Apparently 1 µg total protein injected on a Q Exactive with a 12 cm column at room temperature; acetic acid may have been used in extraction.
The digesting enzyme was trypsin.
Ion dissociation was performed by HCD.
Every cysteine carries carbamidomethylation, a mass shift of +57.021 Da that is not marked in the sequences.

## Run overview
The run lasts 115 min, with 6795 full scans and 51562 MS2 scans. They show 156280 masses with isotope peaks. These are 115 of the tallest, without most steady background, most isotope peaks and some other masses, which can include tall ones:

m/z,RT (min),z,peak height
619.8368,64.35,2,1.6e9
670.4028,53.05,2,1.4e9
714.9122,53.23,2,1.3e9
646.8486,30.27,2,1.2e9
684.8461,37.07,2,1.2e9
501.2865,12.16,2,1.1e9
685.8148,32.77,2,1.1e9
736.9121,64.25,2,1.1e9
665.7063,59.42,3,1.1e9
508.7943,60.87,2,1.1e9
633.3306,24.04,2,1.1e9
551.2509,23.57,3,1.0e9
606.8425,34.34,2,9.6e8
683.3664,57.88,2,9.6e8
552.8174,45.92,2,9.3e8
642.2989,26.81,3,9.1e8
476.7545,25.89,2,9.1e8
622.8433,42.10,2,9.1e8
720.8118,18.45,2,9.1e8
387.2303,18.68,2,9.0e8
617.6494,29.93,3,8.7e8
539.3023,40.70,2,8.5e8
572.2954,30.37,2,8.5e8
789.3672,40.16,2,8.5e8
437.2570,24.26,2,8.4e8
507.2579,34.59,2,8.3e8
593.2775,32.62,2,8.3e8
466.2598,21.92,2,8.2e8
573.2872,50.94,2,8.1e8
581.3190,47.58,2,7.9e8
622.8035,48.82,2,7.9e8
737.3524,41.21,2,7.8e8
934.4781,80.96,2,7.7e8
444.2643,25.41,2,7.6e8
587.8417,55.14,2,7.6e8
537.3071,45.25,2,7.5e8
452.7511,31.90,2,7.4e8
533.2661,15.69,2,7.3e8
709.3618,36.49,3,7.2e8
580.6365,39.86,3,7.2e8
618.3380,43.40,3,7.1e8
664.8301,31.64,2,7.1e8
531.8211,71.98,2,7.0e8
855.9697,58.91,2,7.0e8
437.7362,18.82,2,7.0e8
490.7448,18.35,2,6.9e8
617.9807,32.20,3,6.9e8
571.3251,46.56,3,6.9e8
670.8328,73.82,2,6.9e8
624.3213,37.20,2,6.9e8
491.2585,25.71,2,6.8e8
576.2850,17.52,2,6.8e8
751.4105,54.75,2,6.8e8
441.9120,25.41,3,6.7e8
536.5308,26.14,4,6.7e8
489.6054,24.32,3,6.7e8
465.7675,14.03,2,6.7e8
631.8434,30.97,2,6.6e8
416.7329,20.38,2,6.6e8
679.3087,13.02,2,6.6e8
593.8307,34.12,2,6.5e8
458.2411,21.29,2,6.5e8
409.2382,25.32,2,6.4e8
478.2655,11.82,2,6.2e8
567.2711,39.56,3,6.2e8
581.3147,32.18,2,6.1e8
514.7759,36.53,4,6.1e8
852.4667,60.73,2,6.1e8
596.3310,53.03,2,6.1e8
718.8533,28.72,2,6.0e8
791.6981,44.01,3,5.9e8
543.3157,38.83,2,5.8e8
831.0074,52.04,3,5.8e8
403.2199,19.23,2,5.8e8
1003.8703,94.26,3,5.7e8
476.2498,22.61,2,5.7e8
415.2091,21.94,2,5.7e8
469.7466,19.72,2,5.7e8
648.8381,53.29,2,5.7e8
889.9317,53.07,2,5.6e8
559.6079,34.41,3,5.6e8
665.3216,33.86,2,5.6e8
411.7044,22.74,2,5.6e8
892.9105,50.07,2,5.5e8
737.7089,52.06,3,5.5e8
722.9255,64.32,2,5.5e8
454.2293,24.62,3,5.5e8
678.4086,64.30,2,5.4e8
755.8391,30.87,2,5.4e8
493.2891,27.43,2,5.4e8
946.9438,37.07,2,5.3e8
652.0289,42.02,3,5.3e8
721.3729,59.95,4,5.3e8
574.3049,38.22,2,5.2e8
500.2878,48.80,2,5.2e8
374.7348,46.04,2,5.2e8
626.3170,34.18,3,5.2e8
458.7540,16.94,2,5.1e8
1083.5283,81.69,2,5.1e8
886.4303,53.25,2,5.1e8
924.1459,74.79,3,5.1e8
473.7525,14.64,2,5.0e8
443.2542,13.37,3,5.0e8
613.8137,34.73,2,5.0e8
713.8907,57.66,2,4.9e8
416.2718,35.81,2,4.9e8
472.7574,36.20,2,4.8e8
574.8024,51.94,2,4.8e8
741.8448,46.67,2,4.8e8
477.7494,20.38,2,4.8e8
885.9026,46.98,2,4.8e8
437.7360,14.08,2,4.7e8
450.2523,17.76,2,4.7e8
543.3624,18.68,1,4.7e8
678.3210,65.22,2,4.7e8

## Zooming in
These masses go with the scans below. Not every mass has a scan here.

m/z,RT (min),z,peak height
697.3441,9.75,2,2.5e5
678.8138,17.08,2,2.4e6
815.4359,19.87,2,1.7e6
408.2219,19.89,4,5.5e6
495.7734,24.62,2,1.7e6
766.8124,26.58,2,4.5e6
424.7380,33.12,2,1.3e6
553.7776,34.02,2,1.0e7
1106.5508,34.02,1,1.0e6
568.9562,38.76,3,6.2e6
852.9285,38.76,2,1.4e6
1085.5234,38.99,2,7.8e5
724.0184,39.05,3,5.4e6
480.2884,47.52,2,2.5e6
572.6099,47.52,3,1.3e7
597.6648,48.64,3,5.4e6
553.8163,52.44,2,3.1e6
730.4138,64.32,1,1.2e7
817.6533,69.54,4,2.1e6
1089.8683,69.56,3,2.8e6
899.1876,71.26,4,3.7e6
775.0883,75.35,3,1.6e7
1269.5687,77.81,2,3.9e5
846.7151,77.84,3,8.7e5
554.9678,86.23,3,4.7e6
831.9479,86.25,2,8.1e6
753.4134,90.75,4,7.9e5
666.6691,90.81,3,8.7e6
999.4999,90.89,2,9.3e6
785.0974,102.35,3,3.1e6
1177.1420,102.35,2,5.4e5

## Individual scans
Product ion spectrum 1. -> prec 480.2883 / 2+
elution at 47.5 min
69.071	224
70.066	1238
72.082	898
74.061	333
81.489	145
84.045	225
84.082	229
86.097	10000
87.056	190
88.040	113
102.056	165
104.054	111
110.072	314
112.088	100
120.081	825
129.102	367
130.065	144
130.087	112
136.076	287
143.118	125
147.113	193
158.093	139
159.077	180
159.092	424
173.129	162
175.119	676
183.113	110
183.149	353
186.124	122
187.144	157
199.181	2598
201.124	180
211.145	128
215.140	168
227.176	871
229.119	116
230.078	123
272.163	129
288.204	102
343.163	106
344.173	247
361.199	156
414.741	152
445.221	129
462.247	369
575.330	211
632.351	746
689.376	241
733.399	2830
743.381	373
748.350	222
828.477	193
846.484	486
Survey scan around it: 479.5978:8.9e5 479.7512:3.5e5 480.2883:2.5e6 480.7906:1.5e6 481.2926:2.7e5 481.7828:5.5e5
Match: ILTGLTWR
P(correct): 99%
Also possible: n/a
Interpreted peaks: 74.061 immonium T, 86.097 immonium L/I, 112.088 immonium R-17, 158.093 y1-17, 159.077 TG internal, 159.092 immonium W, 175.119 y1, 187.144 LT-28 internal, 199.181 a2, 215.140 LT internal, 227.176 b2, 272.163 LTG internal, 344.173 y2-17, 361.199 y2, 414.741 y7-18^2, 445.221 y3-17, 462.247 y3, 575.330 y4, 632.351 y5, 733.399 y6, 828.477 y7-18, 846.484 y7

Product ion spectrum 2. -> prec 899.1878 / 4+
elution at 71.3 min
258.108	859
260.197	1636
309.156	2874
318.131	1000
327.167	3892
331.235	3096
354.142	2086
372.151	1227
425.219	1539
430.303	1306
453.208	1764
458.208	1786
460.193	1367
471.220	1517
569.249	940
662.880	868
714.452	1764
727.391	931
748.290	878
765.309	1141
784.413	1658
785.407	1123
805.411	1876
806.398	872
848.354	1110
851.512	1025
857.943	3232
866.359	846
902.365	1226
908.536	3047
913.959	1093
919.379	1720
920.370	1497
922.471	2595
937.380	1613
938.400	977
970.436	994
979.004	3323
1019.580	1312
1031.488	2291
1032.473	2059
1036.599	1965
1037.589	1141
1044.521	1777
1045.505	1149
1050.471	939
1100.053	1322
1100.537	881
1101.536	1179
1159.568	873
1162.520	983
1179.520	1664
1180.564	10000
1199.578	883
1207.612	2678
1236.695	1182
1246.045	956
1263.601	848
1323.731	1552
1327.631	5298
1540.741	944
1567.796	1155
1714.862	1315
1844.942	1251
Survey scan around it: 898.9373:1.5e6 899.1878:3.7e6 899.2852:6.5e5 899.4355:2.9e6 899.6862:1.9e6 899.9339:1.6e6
Match: TTDFDNATALEPTQMLEFDESSIQGHGQVVALK isolated at M+1
P(correct): 98%
Also possible: n/a
Interpreted peaks: 260.197 y2, 309.156 PTQ-18 internal, 318.131 b3, 327.167 PTQ internal, 331.235 y3, 430.303 y4, 458.208 PTQM internal, 714.452 y7, 748.290 b7-17, 765.309 b7, 784.413 y15^2, 805.411 y22^3, 848.354 b8-18, 851.512 y8, 857.943 y16^2, 866.359 b8, 908.536 y9, 913.959 y17-17^2, 919.379 b9-18, 920.370 b9-17, 922.471 y17^2, 937.380 b9, 979.004 y18^2, 1019.580 y10-17, 1032.473 b10-18, 1036.599 y10, 1044.521 y19^2, 1050.471 b10, 1100.053 y20-17^2, 1179.520 b11, 1207.612 y22^2, 1236.695 y12, 1263.601 y23-17^2, 1323.731 y13, 1567.796 y15, 1714.862 y16

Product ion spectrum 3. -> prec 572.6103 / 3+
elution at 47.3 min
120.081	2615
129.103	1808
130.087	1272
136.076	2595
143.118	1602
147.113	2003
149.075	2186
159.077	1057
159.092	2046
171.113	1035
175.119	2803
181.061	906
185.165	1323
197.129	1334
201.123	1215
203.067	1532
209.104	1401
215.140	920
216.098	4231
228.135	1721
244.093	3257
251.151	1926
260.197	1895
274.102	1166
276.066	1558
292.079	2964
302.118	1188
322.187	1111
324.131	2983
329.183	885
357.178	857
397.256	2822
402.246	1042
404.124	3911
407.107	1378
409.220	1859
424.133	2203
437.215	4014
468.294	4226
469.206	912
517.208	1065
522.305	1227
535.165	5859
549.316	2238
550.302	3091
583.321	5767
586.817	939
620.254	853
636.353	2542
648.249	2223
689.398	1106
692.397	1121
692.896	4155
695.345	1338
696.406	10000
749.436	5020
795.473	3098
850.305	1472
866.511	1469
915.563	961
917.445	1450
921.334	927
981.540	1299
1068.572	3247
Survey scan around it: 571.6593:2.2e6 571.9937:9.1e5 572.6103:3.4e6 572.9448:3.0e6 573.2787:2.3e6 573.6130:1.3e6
Match: MCDQISDAVLDAHLK
P(correct): 99%
Also possible: n/a
Interpreted peaks: 129.103 y1-18, 130.087 y1-17, 147.113 y1, 260.197 y2, 274.102 SDA internal, 292.079 b2, 322.187 AHL internal, 324.131 DAH internal, 329.183 QIS internal, 357.178 DQI internal, 397.256 y3, 404.124 CDQ internal, 407.107 b3, 437.215 LDAH internal, 468.294 y4, 517.208 CDQI internal, 535.165 b4, 583.321 y5, 620.254 a5, 648.249 b5, 696.406 y6, 795.473 y7, 850.305 b7, 866.511 y8, 981.540 y9, 1068.572 y10

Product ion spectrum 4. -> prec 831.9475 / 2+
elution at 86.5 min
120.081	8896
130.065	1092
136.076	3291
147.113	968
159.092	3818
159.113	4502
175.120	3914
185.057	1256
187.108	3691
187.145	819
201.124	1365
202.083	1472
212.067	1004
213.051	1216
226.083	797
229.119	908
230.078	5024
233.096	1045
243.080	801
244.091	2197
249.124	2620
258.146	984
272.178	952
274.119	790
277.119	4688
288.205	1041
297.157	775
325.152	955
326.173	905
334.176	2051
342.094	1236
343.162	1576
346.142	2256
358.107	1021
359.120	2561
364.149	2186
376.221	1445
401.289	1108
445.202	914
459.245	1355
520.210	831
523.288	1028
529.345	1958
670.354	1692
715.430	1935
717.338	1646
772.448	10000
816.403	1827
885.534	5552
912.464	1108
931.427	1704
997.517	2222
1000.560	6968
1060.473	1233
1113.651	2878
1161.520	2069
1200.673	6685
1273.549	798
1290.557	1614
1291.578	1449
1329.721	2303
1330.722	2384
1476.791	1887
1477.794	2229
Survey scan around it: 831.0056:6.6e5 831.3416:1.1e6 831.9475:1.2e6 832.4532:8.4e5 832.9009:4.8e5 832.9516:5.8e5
Match: SVFESLDIGWQLLR
P(correct): 99%
Also possible: n/a
Interpreted peaks: 120.081 immonium F, 159.092 immonium W, 159.113 a2, 175.120 y1, 187.108 b2, 201.124 SL internal, 229.119 LD internal, 249.124 FE-28 internal, 277.119 FE internal, 288.205 y2, 334.176 b3, 346.142 FES-18 internal, 364.149 FES internal, 401.289 y3, 529.345 y4, 715.430 y5, 772.448 y6, 885.534 y7, 1000.560 y8, 1113.651 y9, 1200.673 y10, 1329.721 y11, 1330.722 y11 iso1, 1476.791 y12, 1477.794 y12 iso1

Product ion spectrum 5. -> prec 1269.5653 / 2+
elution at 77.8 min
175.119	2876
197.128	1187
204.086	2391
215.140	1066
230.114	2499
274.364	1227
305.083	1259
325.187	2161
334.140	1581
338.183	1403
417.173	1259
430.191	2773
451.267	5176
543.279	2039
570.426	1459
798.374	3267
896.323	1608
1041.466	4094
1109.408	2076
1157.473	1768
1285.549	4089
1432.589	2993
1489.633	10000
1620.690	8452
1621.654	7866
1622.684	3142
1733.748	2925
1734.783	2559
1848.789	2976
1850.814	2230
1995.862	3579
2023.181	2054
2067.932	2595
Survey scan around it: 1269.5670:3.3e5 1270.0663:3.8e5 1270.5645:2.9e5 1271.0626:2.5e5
Match: LTQEAFDIMGFEDNETMDLYR
P(correct): 99%
Also possible: n/a
Interpreted peaks: 175.119 y1, 197.128 b2-18, 215.140 b2, 230.114 TQ internal, 325.187 b3-18, 334.140 AFD internal, 338.183 y2, 430.191 TQEA internal, 451.267 y3, 543.279 b5, 798.374 y6, 1041.466 y8, 1285.549 y10, 1432.589 y11, 1489.633 y12, 1620.690 y13, 1733.748 y14, 1848.789 y15, 1995.862 y16

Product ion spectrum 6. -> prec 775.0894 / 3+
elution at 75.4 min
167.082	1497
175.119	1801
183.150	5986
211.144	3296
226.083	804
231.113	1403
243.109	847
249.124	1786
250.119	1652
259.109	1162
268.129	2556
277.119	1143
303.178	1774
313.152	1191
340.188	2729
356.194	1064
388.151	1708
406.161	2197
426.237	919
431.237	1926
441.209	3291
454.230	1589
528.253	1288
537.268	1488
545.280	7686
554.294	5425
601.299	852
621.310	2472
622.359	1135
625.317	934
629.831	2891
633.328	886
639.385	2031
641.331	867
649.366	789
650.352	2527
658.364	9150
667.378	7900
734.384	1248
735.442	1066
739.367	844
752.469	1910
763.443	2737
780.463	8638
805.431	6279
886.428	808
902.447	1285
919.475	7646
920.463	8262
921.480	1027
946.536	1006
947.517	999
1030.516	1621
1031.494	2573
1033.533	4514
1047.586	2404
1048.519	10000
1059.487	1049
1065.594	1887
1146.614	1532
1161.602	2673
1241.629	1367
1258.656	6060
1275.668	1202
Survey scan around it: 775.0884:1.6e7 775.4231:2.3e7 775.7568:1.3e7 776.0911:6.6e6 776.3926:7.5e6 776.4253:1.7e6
Match: LPTNQLLPSTPIENFLNQQR
P(correct): 99%
Also possible: n/a
Interpreted peaks: 175.119 y1, 183.150 a2, 211.144 b2, 243.109 NQ internal, 303.178 y2, 313.152 PTN internal, 340.188 PIE internal, 356.194 NQL internal, 426.237 b4, 431.237 y3, 441.209 PTNQ internal, 454.230 PIEN internal, 528.253 y4-17, 537.268 b5-17, 545.280 y4, 554.294 b5, 601.299 PIENF internal, 625.317 PSTPIE internal, 629.831 y10^2, 639.385 a6, 641.331 y5-17, 649.366 b6-18, 650.352 b6-17, 658.364 y5, 667.378 b6, 752.469 a7, 763.443 b7-17, 780.463 b7, 805.431 y6, 902.447 y7-17, 919.475 y7, 946.536 b9-18, 947.517 b9-17, 1030.516 y8-18, 1031.494 y8-17, 1047.586 b10-18, 1048.519 y8, 1065.594 b10, 1161.602 y9, 1241.629 y10-17, 1258.656 y10

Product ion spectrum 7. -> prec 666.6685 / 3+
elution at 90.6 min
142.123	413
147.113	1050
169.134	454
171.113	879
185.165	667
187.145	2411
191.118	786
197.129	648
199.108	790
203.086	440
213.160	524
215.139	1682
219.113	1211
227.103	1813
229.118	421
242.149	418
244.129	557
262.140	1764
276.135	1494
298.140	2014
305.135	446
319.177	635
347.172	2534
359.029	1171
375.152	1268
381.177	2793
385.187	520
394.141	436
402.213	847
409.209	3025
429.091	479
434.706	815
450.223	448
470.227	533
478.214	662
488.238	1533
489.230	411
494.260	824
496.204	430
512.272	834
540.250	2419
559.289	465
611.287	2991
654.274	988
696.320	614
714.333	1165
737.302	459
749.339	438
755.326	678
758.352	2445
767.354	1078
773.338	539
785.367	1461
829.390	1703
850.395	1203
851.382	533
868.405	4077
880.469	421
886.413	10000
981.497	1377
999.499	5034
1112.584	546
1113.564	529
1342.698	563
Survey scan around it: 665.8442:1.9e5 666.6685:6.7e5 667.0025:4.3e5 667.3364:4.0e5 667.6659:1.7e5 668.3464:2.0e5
Match: LTGTDPEATIIGAFAMFDK
P(correct): 99%
Also possible: n/a
Interpreted peaks: 147.113 y1, 171.113 IG internal, 187.145 a2, 191.118 AF-28 internal, 197.129 b2-18, 199.108 PE-28 internal, 203.086 AM internal, 215.139 b2, 219.113 AF internal, 227.103 PE internal, 242.149 IGA internal, 244.129 y2-18, 262.140 y2, 276.135 GAF internal, 298.140 PEA internal, 347.172 GAFA internal, 375.152 TGTD internal, 394.141 MFD internal, 409.209 y3, 434.706 y8-18^2, 470.227 b5-18, 488.238 b5, 512.272 PEATI internal, 540.250 y4, 611.287 y5, 696.320 b7-18, 714.333 b7, 758.352 y6, 767.354 b8-18, 785.367 b8, 829.390 y7, 868.405 b9-18, 886.413 b9, 981.497 b10-18, 999.499 b10, 1112.584 b11

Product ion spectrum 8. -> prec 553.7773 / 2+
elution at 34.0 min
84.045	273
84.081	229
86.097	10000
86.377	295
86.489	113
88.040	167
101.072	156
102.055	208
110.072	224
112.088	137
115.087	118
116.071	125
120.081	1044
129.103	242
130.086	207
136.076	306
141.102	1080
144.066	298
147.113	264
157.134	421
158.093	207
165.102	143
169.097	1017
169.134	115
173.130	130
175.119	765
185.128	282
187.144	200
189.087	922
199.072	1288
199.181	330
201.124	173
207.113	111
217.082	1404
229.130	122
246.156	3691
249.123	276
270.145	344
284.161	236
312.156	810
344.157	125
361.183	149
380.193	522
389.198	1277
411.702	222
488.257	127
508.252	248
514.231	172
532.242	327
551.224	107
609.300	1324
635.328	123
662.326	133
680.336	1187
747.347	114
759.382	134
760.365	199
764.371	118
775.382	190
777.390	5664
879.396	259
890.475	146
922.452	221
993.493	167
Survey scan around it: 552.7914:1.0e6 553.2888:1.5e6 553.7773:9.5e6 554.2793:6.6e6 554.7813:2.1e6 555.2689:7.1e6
Match: DTIPATFDAR
P(correct): 99%
Also possible: n/a
Interpreted peaks: 86.097 immonium L/I, 88.040 a1, 112.088 immonium R-17, 120.081 immonium F, 141.102 PA-28 internal, 158.093 y1-17, 169.097 PA internal, 175.119 y1, 189.087 a2, 199.072 b2-18, 217.082 b2, 229.130 y2-17, 246.156 y2, 249.123 TF internal, 270.145 PAT internal, 312.156 b3-18, 344.157 y3-17, 361.183 y3, 380.193 y7-18^2, 389.198 y7^2, 508.252 y4, 532.242 PATFD internal, 609.300 y5, 662.326 y6-18, 680.336 y6, 759.382 y7-18, 760.365 y7-17, 777.390 y7, 890.475 y8

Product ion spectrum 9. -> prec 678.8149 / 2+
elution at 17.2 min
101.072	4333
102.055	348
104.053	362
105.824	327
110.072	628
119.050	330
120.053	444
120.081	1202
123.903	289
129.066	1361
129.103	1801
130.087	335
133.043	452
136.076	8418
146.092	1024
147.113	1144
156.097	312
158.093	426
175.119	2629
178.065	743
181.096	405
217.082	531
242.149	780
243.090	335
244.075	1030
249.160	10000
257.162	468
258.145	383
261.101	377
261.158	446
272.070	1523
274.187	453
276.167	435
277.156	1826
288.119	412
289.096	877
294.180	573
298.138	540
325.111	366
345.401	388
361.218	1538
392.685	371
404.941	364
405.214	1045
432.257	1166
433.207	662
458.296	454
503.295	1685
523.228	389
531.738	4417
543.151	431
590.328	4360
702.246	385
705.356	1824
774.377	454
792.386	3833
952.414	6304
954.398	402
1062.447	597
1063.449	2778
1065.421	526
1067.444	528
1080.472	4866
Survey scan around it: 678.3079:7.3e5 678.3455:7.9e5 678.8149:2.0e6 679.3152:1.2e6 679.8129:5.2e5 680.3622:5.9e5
Match: YIQCSDSAASVR
P(correct): 99%
Also possible: n/a
Interpreted peaks: 101.072 immonium Q, 133.043 immonium C(cam), 136.076 immonium Y, 158.093 y1-17, 175.119 y1, 242.149 IQ internal, 249.160 a2, 257.162 y2-17, 258.145 ASV internal, 261.101 QC-28 internal, 274.187 y2, 277.156 b2, 289.096 QC internal, 361.218 y3, 405.214 b3, 432.257 y4, 503.295 y5, 531.738 y10-18^2, 590.328 y6, 705.356 y7, 774.377 y8-18, 792.386 y8, 952.414 y9, 1063.449 y10-17, 1065.421 b10-18, 1080.472 y10

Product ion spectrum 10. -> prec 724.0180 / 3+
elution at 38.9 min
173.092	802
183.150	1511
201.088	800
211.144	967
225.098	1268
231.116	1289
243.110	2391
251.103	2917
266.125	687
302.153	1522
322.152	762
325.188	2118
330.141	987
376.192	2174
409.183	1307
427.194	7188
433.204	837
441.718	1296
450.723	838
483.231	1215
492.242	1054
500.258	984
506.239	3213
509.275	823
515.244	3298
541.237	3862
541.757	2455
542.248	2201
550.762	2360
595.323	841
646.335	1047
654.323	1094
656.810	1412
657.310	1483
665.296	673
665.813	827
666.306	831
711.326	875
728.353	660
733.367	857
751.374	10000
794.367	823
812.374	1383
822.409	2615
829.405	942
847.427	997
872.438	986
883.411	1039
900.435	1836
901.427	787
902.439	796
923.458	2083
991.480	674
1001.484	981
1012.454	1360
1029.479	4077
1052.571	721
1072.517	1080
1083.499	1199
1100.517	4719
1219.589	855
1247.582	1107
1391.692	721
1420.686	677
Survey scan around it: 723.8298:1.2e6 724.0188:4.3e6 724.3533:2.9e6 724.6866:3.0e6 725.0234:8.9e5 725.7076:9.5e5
Match: QTNRPMTAEAFTAPINPSHS
P(correct): 99%
Also possible: n/a
Interpreted peaks: 173.092 TA internal, 183.150 PI-28 internal, 201.088 AE internal, 211.144 PI internal, 225.098 y2-18, 243.110 y2, 322.152 PSH internal, 325.188 PIN internal, 330.141 y3, 376.192 y7^2, 409.183 y4-18, 427.194 y4, 441.718 b8-18^2, 450.723 b8^2, 483.231 b4-17, 500.258 b4, 506.239 b9-18^2, 509.275 PINPS internal, 515.244 b9^2, 541.237 y5, 541.757 b10-18^2, 542.248 b10-17^2, 550.762 b10^2, 646.335 PINPSH internal, 654.323 y6, 665.813 b12-18^2, 666.306 b12-17^2, 711.326 b6-17, 728.353 b6, 733.367 y7-18, 751.374 y7, 812.374 b7-17, 822.409 y8, 829.405 b7, 872.438 a8, 883.411 b8-17, 900.435 b8, 923.458 y9, 1001.484 a9, 1012.454 b9-17, 1029.479 b9, 1072.517 a10, 1083.499 b10-17, 1100.517 b10, 1219.589 a11, 1247.582 b11

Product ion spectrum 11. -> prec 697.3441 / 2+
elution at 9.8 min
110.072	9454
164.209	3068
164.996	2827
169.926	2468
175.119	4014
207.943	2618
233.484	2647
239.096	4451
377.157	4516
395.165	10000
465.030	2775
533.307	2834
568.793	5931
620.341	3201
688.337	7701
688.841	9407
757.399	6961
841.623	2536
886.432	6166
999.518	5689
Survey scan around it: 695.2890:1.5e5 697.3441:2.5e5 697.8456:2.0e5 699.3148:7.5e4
Match: EQHLEHSSAISR
P(correct): 99%
Also possible: n/a
Interpreted peaks: 110.072 immonium H, 175.119 y1, 377.157 b3-18, 395.165 b3, 533.307 y5, 568.793 y10^2, 620.341 y6, 688.337 precursor-18^2, 688.841 precursor-17^2, 757.399 y7, 886.432 y8, 999.518 y9

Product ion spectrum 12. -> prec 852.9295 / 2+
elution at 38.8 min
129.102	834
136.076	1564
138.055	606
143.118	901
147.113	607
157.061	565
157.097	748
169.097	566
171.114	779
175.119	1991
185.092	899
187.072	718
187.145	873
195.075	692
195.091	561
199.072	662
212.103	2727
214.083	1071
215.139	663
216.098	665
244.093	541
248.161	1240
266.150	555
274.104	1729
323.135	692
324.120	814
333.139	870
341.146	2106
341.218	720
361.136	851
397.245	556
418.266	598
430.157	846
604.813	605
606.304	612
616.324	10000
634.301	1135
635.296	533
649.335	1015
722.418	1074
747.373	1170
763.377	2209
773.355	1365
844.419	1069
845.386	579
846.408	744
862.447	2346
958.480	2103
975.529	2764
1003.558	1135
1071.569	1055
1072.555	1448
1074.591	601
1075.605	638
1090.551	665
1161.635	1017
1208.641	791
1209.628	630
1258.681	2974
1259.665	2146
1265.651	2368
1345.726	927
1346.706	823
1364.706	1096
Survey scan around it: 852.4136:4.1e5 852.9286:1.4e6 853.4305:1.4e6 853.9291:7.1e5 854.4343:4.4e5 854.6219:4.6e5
Match: NPEVGHILNDPNVMR
P(correct): 99%
Also possible: n/a
Interpreted peaks: 129.102 VG-28 internal, 157.097 VG internal, 175.119 y1, 195.075 b2-17, 212.103 b2, 323.135 b3-18, 324.120 b3-17, 341.146 b3, 341.218 ILN internal, 604.813 y10^2, 606.304 a6, 616.324 y5, 634.301 b6, 747.373 b7, 844.419 precursor-17^2, 845.386 y7, 958.480 y8, 1071.569 y9, 1208.641 y10, 1265.651 y11, 1346.706 y12-18, 1364.706 y12

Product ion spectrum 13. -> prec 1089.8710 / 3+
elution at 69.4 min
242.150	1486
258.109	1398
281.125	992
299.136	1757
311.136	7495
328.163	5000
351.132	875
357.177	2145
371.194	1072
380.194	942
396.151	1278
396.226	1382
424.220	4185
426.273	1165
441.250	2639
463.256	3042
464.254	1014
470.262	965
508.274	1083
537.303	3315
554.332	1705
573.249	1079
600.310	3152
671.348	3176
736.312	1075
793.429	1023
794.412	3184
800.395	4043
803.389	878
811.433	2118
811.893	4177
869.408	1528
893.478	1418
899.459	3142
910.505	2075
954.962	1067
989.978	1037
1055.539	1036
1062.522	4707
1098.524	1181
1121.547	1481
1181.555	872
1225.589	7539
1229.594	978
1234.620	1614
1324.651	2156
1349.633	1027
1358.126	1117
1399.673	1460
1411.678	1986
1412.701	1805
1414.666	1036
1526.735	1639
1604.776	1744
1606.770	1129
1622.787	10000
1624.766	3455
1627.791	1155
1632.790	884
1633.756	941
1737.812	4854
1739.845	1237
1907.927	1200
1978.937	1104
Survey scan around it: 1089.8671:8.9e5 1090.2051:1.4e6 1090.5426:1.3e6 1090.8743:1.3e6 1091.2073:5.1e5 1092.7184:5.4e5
Match: QAQLLQEVYSEAGIDPNSVYYVEAHGTGTK
P(correct): 99%
Also possible: n/a
Interpreted peaks: 242.150 QL internal, 258.109 QE internal, 281.125 PNS-18 internal, 299.136 PNS internal, 311.136 b3-17, 328.163 b3, 357.177 QEV internal, 371.194 LQE internal, 424.220 b4-17, 426.273 AQLL internal, 441.250 b4, 463.256 y5, 470.262 LQEV internal, 537.303 b5-17, 554.332 b5, 600.310 y6, 671.348 y7, 793.429 b7-18, 794.412 b7-17, 800.395 y8, 803.389 y15-17^2, 811.433 b7, 811.893 y15^2, 869.408 y16^2, 893.478 b8-17, 899.459 y9, 910.505 b8, 989.978 y19^2, 1055.539 b9-18, 1062.522 y10, 1225.589 y11, 1324.651 y12, 1399.673 b13-18, 1411.678 y13, 1604.776 y15-18, 1622.787 y15, 1627.791 b15-18, 1737.812 y16, 1907.927 y18, 1978.937 y19

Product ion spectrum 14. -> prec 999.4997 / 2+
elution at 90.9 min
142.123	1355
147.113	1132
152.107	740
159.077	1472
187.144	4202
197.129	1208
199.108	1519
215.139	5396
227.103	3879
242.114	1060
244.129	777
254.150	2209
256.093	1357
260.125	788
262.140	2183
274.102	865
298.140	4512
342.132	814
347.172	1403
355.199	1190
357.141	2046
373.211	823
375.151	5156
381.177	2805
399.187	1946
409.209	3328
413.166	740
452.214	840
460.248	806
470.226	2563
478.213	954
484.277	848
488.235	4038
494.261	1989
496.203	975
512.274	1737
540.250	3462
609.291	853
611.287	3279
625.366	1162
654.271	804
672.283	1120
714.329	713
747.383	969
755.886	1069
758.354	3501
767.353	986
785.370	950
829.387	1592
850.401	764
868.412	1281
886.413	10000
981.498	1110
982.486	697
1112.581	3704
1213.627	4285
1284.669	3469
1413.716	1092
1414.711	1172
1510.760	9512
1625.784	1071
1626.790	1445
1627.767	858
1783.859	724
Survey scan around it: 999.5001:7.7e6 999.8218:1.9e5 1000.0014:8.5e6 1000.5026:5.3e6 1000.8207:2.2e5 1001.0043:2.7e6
The same neutral mass as scan 7, at another charge and at about the same time. Shared peaks include scan 7's b11, y1, y2, y3, y4, y5, y6 and y7.
Match: LTGTDPEATIIGAFAMFDK
P(correct): 99%
Also possible: n/a
Interpreted peaks: 147.113 y1, 159.077 TG internal, 187.144 a2, 197.129 b2-18, 199.108 PE-28 internal, 215.139 b2, 227.103 PE internal, 242.114 TGT-18 internal, 244.129 y2-18, 254.150 b3-18, 256.093 GTD-18 internal, 260.125 TGT internal, 262.140 y2, 274.102 GTD internal, 298.140 PEA internal, 342.132 DPE internal, 347.172 GAFA internal, 355.199 b4-18, 373.211 b4, 375.151 TGTD internal, 399.187 PEAT internal, 409.209 y3, 413.166 DPEA internal, 470.226 b5-18, 488.235 b5, 512.274 PEATI internal, 540.250 y4, 611.287 y5, 714.329 b7, 755.886 y14^2, 758.354 y6, 767.353 b8-18, 785.370 b8, 829.387 y7, 868.412 b9-18, 886.413 b9, 981.498 b10-18, 1112.581 b11, 1213.627 y11, 1284.669 y12, 1413.716 y13, 1414.711 y13 iso1, 1510.760 y14, 1625.784 y15, 1626.790 y15 iso1, 1783.859 y17

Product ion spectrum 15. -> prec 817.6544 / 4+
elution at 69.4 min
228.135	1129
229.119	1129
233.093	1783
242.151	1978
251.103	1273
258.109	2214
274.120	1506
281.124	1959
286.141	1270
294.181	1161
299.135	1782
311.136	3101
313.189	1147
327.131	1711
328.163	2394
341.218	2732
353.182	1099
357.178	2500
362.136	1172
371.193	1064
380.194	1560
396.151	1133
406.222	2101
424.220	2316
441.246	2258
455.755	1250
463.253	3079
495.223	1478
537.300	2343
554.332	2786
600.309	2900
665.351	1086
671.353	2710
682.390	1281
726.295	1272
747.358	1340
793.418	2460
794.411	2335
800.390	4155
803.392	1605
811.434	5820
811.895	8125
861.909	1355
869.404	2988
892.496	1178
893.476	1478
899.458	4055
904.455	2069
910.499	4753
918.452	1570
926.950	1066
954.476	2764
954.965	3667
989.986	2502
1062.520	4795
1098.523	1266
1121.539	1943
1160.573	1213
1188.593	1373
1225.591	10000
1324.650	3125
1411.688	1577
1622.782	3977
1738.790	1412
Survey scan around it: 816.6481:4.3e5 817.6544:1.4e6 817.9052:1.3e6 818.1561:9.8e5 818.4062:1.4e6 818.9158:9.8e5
The same neutral mass as scan 13, in a different charge state and at about the same time. Recurring here: scan 13's y10, y11, y12, y13, y15, y15^2, y16^2 and y19^2.
Match: QAQLLQEVYSEAGIDPNSVYYVEAHGTGTK
P(correct): 99%
Also possible: n/a
Interpreted peaks: 229.119 EV internal, 233.093 YS-18 internal, 242.151 QL internal, 251.103 YS internal, 258.109 QE internal, 281.124 PNS-18 internal, 286.141 GID internal, 299.135 PNS internal, 311.136 b3-17, 313.189 AQL internal, 327.131 DPN internal, 328.163 b3, 353.182 LQE-18 internal, 357.178 QEV internal, 371.193 LQE internal, 406.222 y4, 424.220 b4-17, 441.246 b4, 463.253 y5, 537.300 b5-17, 554.332 b5, 600.309 y6, 665.351 b6-17, 671.353 y7, 682.390 b6, 793.418 b7-18, 794.411 b7-17, 800.390 y8, 803.392 y15-17^2, 811.434 b7, 811.895 y15^2, 869.404 y16^2, 892.496 b8-18, 893.476 b8-17, 899.458 y9, 910.499 b8, 954.476 y18^2, 989.986 y19^2, 1062.520 y10, 1160.573 b10, 1225.591 y11, 1324.650 y12, 1411.688 y13, 1622.782 y15

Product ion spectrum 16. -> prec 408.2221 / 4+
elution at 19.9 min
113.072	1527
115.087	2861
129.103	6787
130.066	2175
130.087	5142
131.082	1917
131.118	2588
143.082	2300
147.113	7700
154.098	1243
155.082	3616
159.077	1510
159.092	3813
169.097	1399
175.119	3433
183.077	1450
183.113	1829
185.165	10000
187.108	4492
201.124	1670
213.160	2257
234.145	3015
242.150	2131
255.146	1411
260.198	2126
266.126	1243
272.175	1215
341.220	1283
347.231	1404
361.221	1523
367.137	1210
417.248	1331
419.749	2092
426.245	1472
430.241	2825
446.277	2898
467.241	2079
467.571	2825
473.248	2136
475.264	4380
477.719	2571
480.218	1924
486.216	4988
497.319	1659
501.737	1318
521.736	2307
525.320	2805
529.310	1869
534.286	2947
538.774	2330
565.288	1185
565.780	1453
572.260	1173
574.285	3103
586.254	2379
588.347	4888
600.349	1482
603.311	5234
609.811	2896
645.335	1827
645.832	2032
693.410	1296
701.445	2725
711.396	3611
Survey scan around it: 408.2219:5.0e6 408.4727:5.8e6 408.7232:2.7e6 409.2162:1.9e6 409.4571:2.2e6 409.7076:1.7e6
Match: VLQAAANNHHQWLK
P(correct): 99%
Also possible: n/a
Interpreted peaks: 129.103 y1-18, 130.087 y1-17, 147.113 y1, 159.092 immonium W, 185.165 a2, 213.160 b2, 260.198 y2, 341.220 b3, 446.277 y3, 538.774 y8^2, 565.288 HQWL internal, 565.780 y9-17^2, 609.811 y10^2, 645.335 y11^2, 645.832 y11^2 iso1, 711.396 y5

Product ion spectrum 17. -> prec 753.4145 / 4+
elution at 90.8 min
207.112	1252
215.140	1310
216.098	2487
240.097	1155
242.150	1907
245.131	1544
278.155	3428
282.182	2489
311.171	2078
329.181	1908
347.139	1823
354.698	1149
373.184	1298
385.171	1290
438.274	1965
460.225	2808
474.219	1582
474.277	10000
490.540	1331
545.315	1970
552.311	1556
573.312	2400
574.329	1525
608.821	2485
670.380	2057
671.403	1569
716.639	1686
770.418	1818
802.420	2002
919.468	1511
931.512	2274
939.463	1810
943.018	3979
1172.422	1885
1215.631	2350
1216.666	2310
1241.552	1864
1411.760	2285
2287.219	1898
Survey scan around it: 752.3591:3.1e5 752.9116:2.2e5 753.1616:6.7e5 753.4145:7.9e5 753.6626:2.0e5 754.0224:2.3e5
Match: LSQMLPVIQNPALFAGLHFFNPVPVMK isolated at M+2
P(correct): 85%
Also possible: LSQMLPVIQN[+0.9840]PALFAGLHFFNPVPVMK isolated at M+1 5%
Interpreted peaks for the leading candidate: 242.150 AGL internal, 278.155 y2, 282.182 PAL internal, 311.171 b3-18, 329.181 b3, 347.139 SQM internal, 438.274 PVIQ internal, 460.225 b4, 474.277 y4, 545.315 a5, 573.312 b5, 931.512 y8, 943.018 y17^2, 1215.631 y10

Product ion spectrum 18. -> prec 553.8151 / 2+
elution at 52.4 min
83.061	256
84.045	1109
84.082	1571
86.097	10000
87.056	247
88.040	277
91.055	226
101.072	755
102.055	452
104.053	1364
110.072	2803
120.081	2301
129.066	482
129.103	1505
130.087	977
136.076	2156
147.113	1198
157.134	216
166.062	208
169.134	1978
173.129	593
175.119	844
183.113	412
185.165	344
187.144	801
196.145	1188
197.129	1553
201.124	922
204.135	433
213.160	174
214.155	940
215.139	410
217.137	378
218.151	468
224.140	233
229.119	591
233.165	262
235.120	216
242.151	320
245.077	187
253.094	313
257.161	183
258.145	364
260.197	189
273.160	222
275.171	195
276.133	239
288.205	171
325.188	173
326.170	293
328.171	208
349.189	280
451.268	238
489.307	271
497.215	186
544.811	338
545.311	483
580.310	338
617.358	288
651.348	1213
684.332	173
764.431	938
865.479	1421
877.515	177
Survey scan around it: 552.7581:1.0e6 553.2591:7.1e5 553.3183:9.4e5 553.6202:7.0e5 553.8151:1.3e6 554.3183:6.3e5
Match: QITLAEYLR
P(correct): 99%
Also possible: n/a
Interpreted peaks: 84.045 immonium E-18, 86.097 immonium L/I, 101.072 a1, 102.055 immonium E, 136.076 immonium Y, 175.119 y1, 187.144 IT-28 internal, 197.129 IT-18 internal, 214.155 a2, 215.139 IT internal, 224.140 b2-18, 242.151 b2, 288.205 y2, 325.188 b3-18, 326.170 b3-17, 451.268 y3, 544.811 precursor-18^2, 580.310 y4, 651.348 y5, 764.431 y6, 865.479 y7

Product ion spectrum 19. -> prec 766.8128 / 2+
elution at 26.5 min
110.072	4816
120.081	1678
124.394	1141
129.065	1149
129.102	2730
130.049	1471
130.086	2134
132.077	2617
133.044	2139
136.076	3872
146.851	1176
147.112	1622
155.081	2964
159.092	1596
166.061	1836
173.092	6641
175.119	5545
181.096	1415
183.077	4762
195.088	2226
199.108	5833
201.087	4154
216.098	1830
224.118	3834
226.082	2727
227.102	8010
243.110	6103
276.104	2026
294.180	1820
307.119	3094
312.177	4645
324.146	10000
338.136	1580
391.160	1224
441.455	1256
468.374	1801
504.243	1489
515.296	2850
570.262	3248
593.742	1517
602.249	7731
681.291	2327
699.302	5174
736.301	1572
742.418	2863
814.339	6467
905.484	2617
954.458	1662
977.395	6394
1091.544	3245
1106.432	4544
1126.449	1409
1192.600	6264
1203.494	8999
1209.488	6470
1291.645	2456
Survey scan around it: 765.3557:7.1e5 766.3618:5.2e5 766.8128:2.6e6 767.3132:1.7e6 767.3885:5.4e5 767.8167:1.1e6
Match: EAEPEYDEEEHR
P(correct): 99%
Also possible: n/a
Interpreted peaks: 110.072 immonium H, 136.076 immonium Y, 173.092 a2, 175.119 y1, 183.077 b2-18, 199.108 EP-28 internal, 201.087 b2, 227.102 EP internal, 312.177 y2, 570.262 y4, 593.742 y9-17^2, 602.249 y9^2, 681.291 y5-18, 699.302 y5, 814.339 y6, 977.395 y7, 1106.432 y8, 1203.494 y9

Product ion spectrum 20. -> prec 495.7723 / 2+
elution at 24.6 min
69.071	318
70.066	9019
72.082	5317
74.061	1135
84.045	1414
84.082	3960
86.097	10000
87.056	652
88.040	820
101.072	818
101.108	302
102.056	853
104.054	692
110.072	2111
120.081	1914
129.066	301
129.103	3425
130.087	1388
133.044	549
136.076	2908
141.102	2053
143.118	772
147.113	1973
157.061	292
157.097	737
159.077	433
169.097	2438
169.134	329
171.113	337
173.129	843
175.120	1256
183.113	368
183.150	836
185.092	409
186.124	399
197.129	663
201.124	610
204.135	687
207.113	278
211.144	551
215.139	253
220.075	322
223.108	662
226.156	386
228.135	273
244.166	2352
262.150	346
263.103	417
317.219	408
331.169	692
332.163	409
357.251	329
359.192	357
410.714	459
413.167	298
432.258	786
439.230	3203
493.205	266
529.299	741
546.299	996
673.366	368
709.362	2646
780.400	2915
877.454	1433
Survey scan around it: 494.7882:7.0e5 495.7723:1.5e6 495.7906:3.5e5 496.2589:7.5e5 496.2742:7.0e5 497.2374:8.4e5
Match: IPAYNGISR
P(correct): 99%
Also possible: n/a
Interpreted peaks: 70.066 immonium P, 86.097 immonium L/I, 87.056 immonium N, 136.076 immonium Y, 141.102 PA-28 internal, 143.118 GI-28 internal, 169.097 PA internal, 171.113 GI internal, 173.129 IS-28 internal, 175.120 y1, 183.113 IS-18 internal, 183.150 a2, 201.124 IS internal, 211.144 b2, 262.150 y2, 332.163 PAY internal, 432.258 y4, 439.230 y8^2, 546.299 y5, 709.362 y6, 780.400 y7, 877.454 y8

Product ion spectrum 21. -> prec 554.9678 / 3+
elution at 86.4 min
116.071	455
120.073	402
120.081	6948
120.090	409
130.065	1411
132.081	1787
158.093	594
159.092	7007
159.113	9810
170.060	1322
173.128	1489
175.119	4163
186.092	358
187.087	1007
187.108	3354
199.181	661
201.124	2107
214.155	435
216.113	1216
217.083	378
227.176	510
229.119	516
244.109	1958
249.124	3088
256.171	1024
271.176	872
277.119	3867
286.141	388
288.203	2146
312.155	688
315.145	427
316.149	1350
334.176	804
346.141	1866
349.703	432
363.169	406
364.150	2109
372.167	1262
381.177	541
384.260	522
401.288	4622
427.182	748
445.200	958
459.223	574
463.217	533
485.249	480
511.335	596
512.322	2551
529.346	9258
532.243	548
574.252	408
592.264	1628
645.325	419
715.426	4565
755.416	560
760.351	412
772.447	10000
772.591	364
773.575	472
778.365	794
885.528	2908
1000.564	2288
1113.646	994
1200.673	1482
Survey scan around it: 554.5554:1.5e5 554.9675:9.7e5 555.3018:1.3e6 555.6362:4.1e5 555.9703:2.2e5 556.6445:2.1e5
The same neutral mass as scan 4, at another charge and at about the same time. Recurring here: that scan's y3, y4, y5, y6, y7, y8, y9 and y10.
Match: SVFESLDIGWQLLR
P(correct): 99%
Also possible: n/a
Interpreted peaks: 120.081 immonium F, 158.093 y1-17, 159.092 immonium W, 159.113 a2, 173.128 SL-28 internal, 175.119 y1, 187.108 b2, 199.181 LL-28 internal, 201.124 SL internal, 216.113 GW-28 internal, 217.083 ES internal, 227.176 LL internal, 229.119 LD internal, 244.109 GW internal, 249.124 FE-28 internal, 271.176 y2-17, 277.119 FE internal, 286.141 DIG internal, 288.203 y2, 315.145 WQ internal, 316.149 SLD internal, 334.176 b3, 346.141 FES-18 internal, 349.703 y5-17^2, 364.150 FES internal, 372.167 GWQ internal, 384.260 y3-17, 401.288 y3, 463.217 b4, 485.249 IGWQ internal, 511.335 y4-18, 512.322 y4-17, 529.346 y4, 532.243 b5-18, 645.325 b6-18, 715.426 y5, 755.416 y6-17, 760.351 b7-18, 772.447 y6, 778.365 b7, 885.528 y7, 1000.564 y8, 1113.646 y9, 1200.673 y10

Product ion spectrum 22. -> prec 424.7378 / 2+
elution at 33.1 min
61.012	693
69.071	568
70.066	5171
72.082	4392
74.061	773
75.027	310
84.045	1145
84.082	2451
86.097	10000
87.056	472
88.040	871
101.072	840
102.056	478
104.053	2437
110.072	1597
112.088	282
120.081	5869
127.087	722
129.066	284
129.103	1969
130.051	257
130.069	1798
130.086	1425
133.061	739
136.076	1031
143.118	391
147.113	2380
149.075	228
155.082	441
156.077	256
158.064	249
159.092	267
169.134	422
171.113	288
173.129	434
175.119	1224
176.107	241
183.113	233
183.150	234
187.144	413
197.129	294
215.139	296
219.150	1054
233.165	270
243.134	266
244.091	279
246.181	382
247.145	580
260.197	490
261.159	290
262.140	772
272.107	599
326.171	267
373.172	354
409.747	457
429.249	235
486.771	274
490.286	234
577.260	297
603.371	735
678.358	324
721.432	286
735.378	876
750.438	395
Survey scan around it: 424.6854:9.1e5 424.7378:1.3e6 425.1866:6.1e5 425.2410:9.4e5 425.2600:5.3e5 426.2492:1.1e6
Match: IGNFLER
P(correct): 45%
Also possible: something else 55%
Interpreted peaks: 84.045 immonium E-18, 86.097 immonium L/I, 87.056 immonium N, 102.056 immonium E, 112.088 immonium R-17, 120.081 immonium F, 143.118 a2, 171.113 b2, 175.119 y1, 678.358 y5, 735.378 y6

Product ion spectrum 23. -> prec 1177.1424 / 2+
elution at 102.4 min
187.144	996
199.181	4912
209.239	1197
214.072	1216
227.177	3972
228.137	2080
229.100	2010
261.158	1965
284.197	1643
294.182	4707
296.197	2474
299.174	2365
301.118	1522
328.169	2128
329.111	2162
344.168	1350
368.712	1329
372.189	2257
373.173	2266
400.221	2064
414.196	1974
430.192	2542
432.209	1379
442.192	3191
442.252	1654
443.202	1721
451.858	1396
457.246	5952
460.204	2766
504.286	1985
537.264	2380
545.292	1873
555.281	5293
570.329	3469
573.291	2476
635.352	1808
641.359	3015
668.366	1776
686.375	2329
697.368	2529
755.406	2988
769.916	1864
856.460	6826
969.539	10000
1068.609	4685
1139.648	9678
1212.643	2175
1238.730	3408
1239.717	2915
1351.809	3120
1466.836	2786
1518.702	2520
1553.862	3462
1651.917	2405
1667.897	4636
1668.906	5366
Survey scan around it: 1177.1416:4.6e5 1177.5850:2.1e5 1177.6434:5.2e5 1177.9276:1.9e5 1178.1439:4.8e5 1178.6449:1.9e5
Match: IIGSDSINSDLVAVLTNALYFK
P(correct): 99%
Also possible: n/a
Interpreted peaks: 199.181 a2, 227.177 b2, 228.137 IN internal, 284.197 b3, 294.182 y2, 299.174 NAL internal, 373.173 IGSD internal, 400.221 LTNA internal, 430.192 DSIN internal, 457.246 y3, 545.292 a6, 555.281 b6-18, 570.329 y4, 573.291 b6, 641.359 y5, 668.366 b7-18, 686.375 b7, 755.406 y6, 856.460 y7, 969.539 y8, 1068.609 y9, 1139.648 y10, 1238.730 y11, 1351.809 y12, 1466.836 y13, 1553.862 y14, 1667.897 y15, 1668.906 y15 iso1

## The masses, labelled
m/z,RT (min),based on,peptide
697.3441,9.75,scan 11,EQHLEHSSAISR
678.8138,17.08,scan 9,YIQCSDSAASVR
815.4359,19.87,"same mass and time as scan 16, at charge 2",VLQAAANNHHQWLK
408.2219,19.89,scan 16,VLQAAANNHHQWLK
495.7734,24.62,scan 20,IPAYNGISR
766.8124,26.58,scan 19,EAEPEYDEEEHR
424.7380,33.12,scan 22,IGNFLER (only a guess)
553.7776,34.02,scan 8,DTIPATFDAR
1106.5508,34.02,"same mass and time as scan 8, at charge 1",DTIPATFDAR
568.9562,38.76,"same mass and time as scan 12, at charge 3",NPEVGHILNDPNVMR
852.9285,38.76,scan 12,NPEVGHILNDPNVMR
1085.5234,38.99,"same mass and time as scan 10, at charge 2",QTNRPMTAEAFTAPINPSHS
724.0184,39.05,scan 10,QTNRPMTAEAFTAPINPSHS
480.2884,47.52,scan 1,ILTGLTWR
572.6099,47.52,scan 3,MCDQISDAVLDAHLK
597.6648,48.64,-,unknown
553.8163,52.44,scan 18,QITLAEYLR
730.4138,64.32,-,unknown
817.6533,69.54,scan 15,QAQLLQEVYSEAGIDPNSVYYVEAHGTGTK
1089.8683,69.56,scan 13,QAQLLQEVYSEAGIDPNSVYYVEAHGTGTK
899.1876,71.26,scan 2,TTDFDNATALEPTQMLEFDESSIQGHGQVVALK isolated at M+1
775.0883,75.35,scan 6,LPTNQLLPSTPIENFLNQQR
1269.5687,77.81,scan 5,LTQEAFDIMGFEDNETMDLYR
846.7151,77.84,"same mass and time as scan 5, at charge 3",LTQEAFDIMGFEDNETMDLYR
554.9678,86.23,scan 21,SVFESLDIGWQLLR
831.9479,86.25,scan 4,SVFESLDIGWQLLR
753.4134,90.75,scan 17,LSQMLPVIQNPALFAGLHFFNPVPVMK isolated at M+2
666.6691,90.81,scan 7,LTGTDPEATIIGAFAMFDK
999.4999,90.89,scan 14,LTGTDPEATIIGAFAMFDK
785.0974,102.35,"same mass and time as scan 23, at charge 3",IIGSDSINSDLVAVLTNALYFK
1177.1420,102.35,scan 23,IIGSDSINSDLVAVLTNALYFK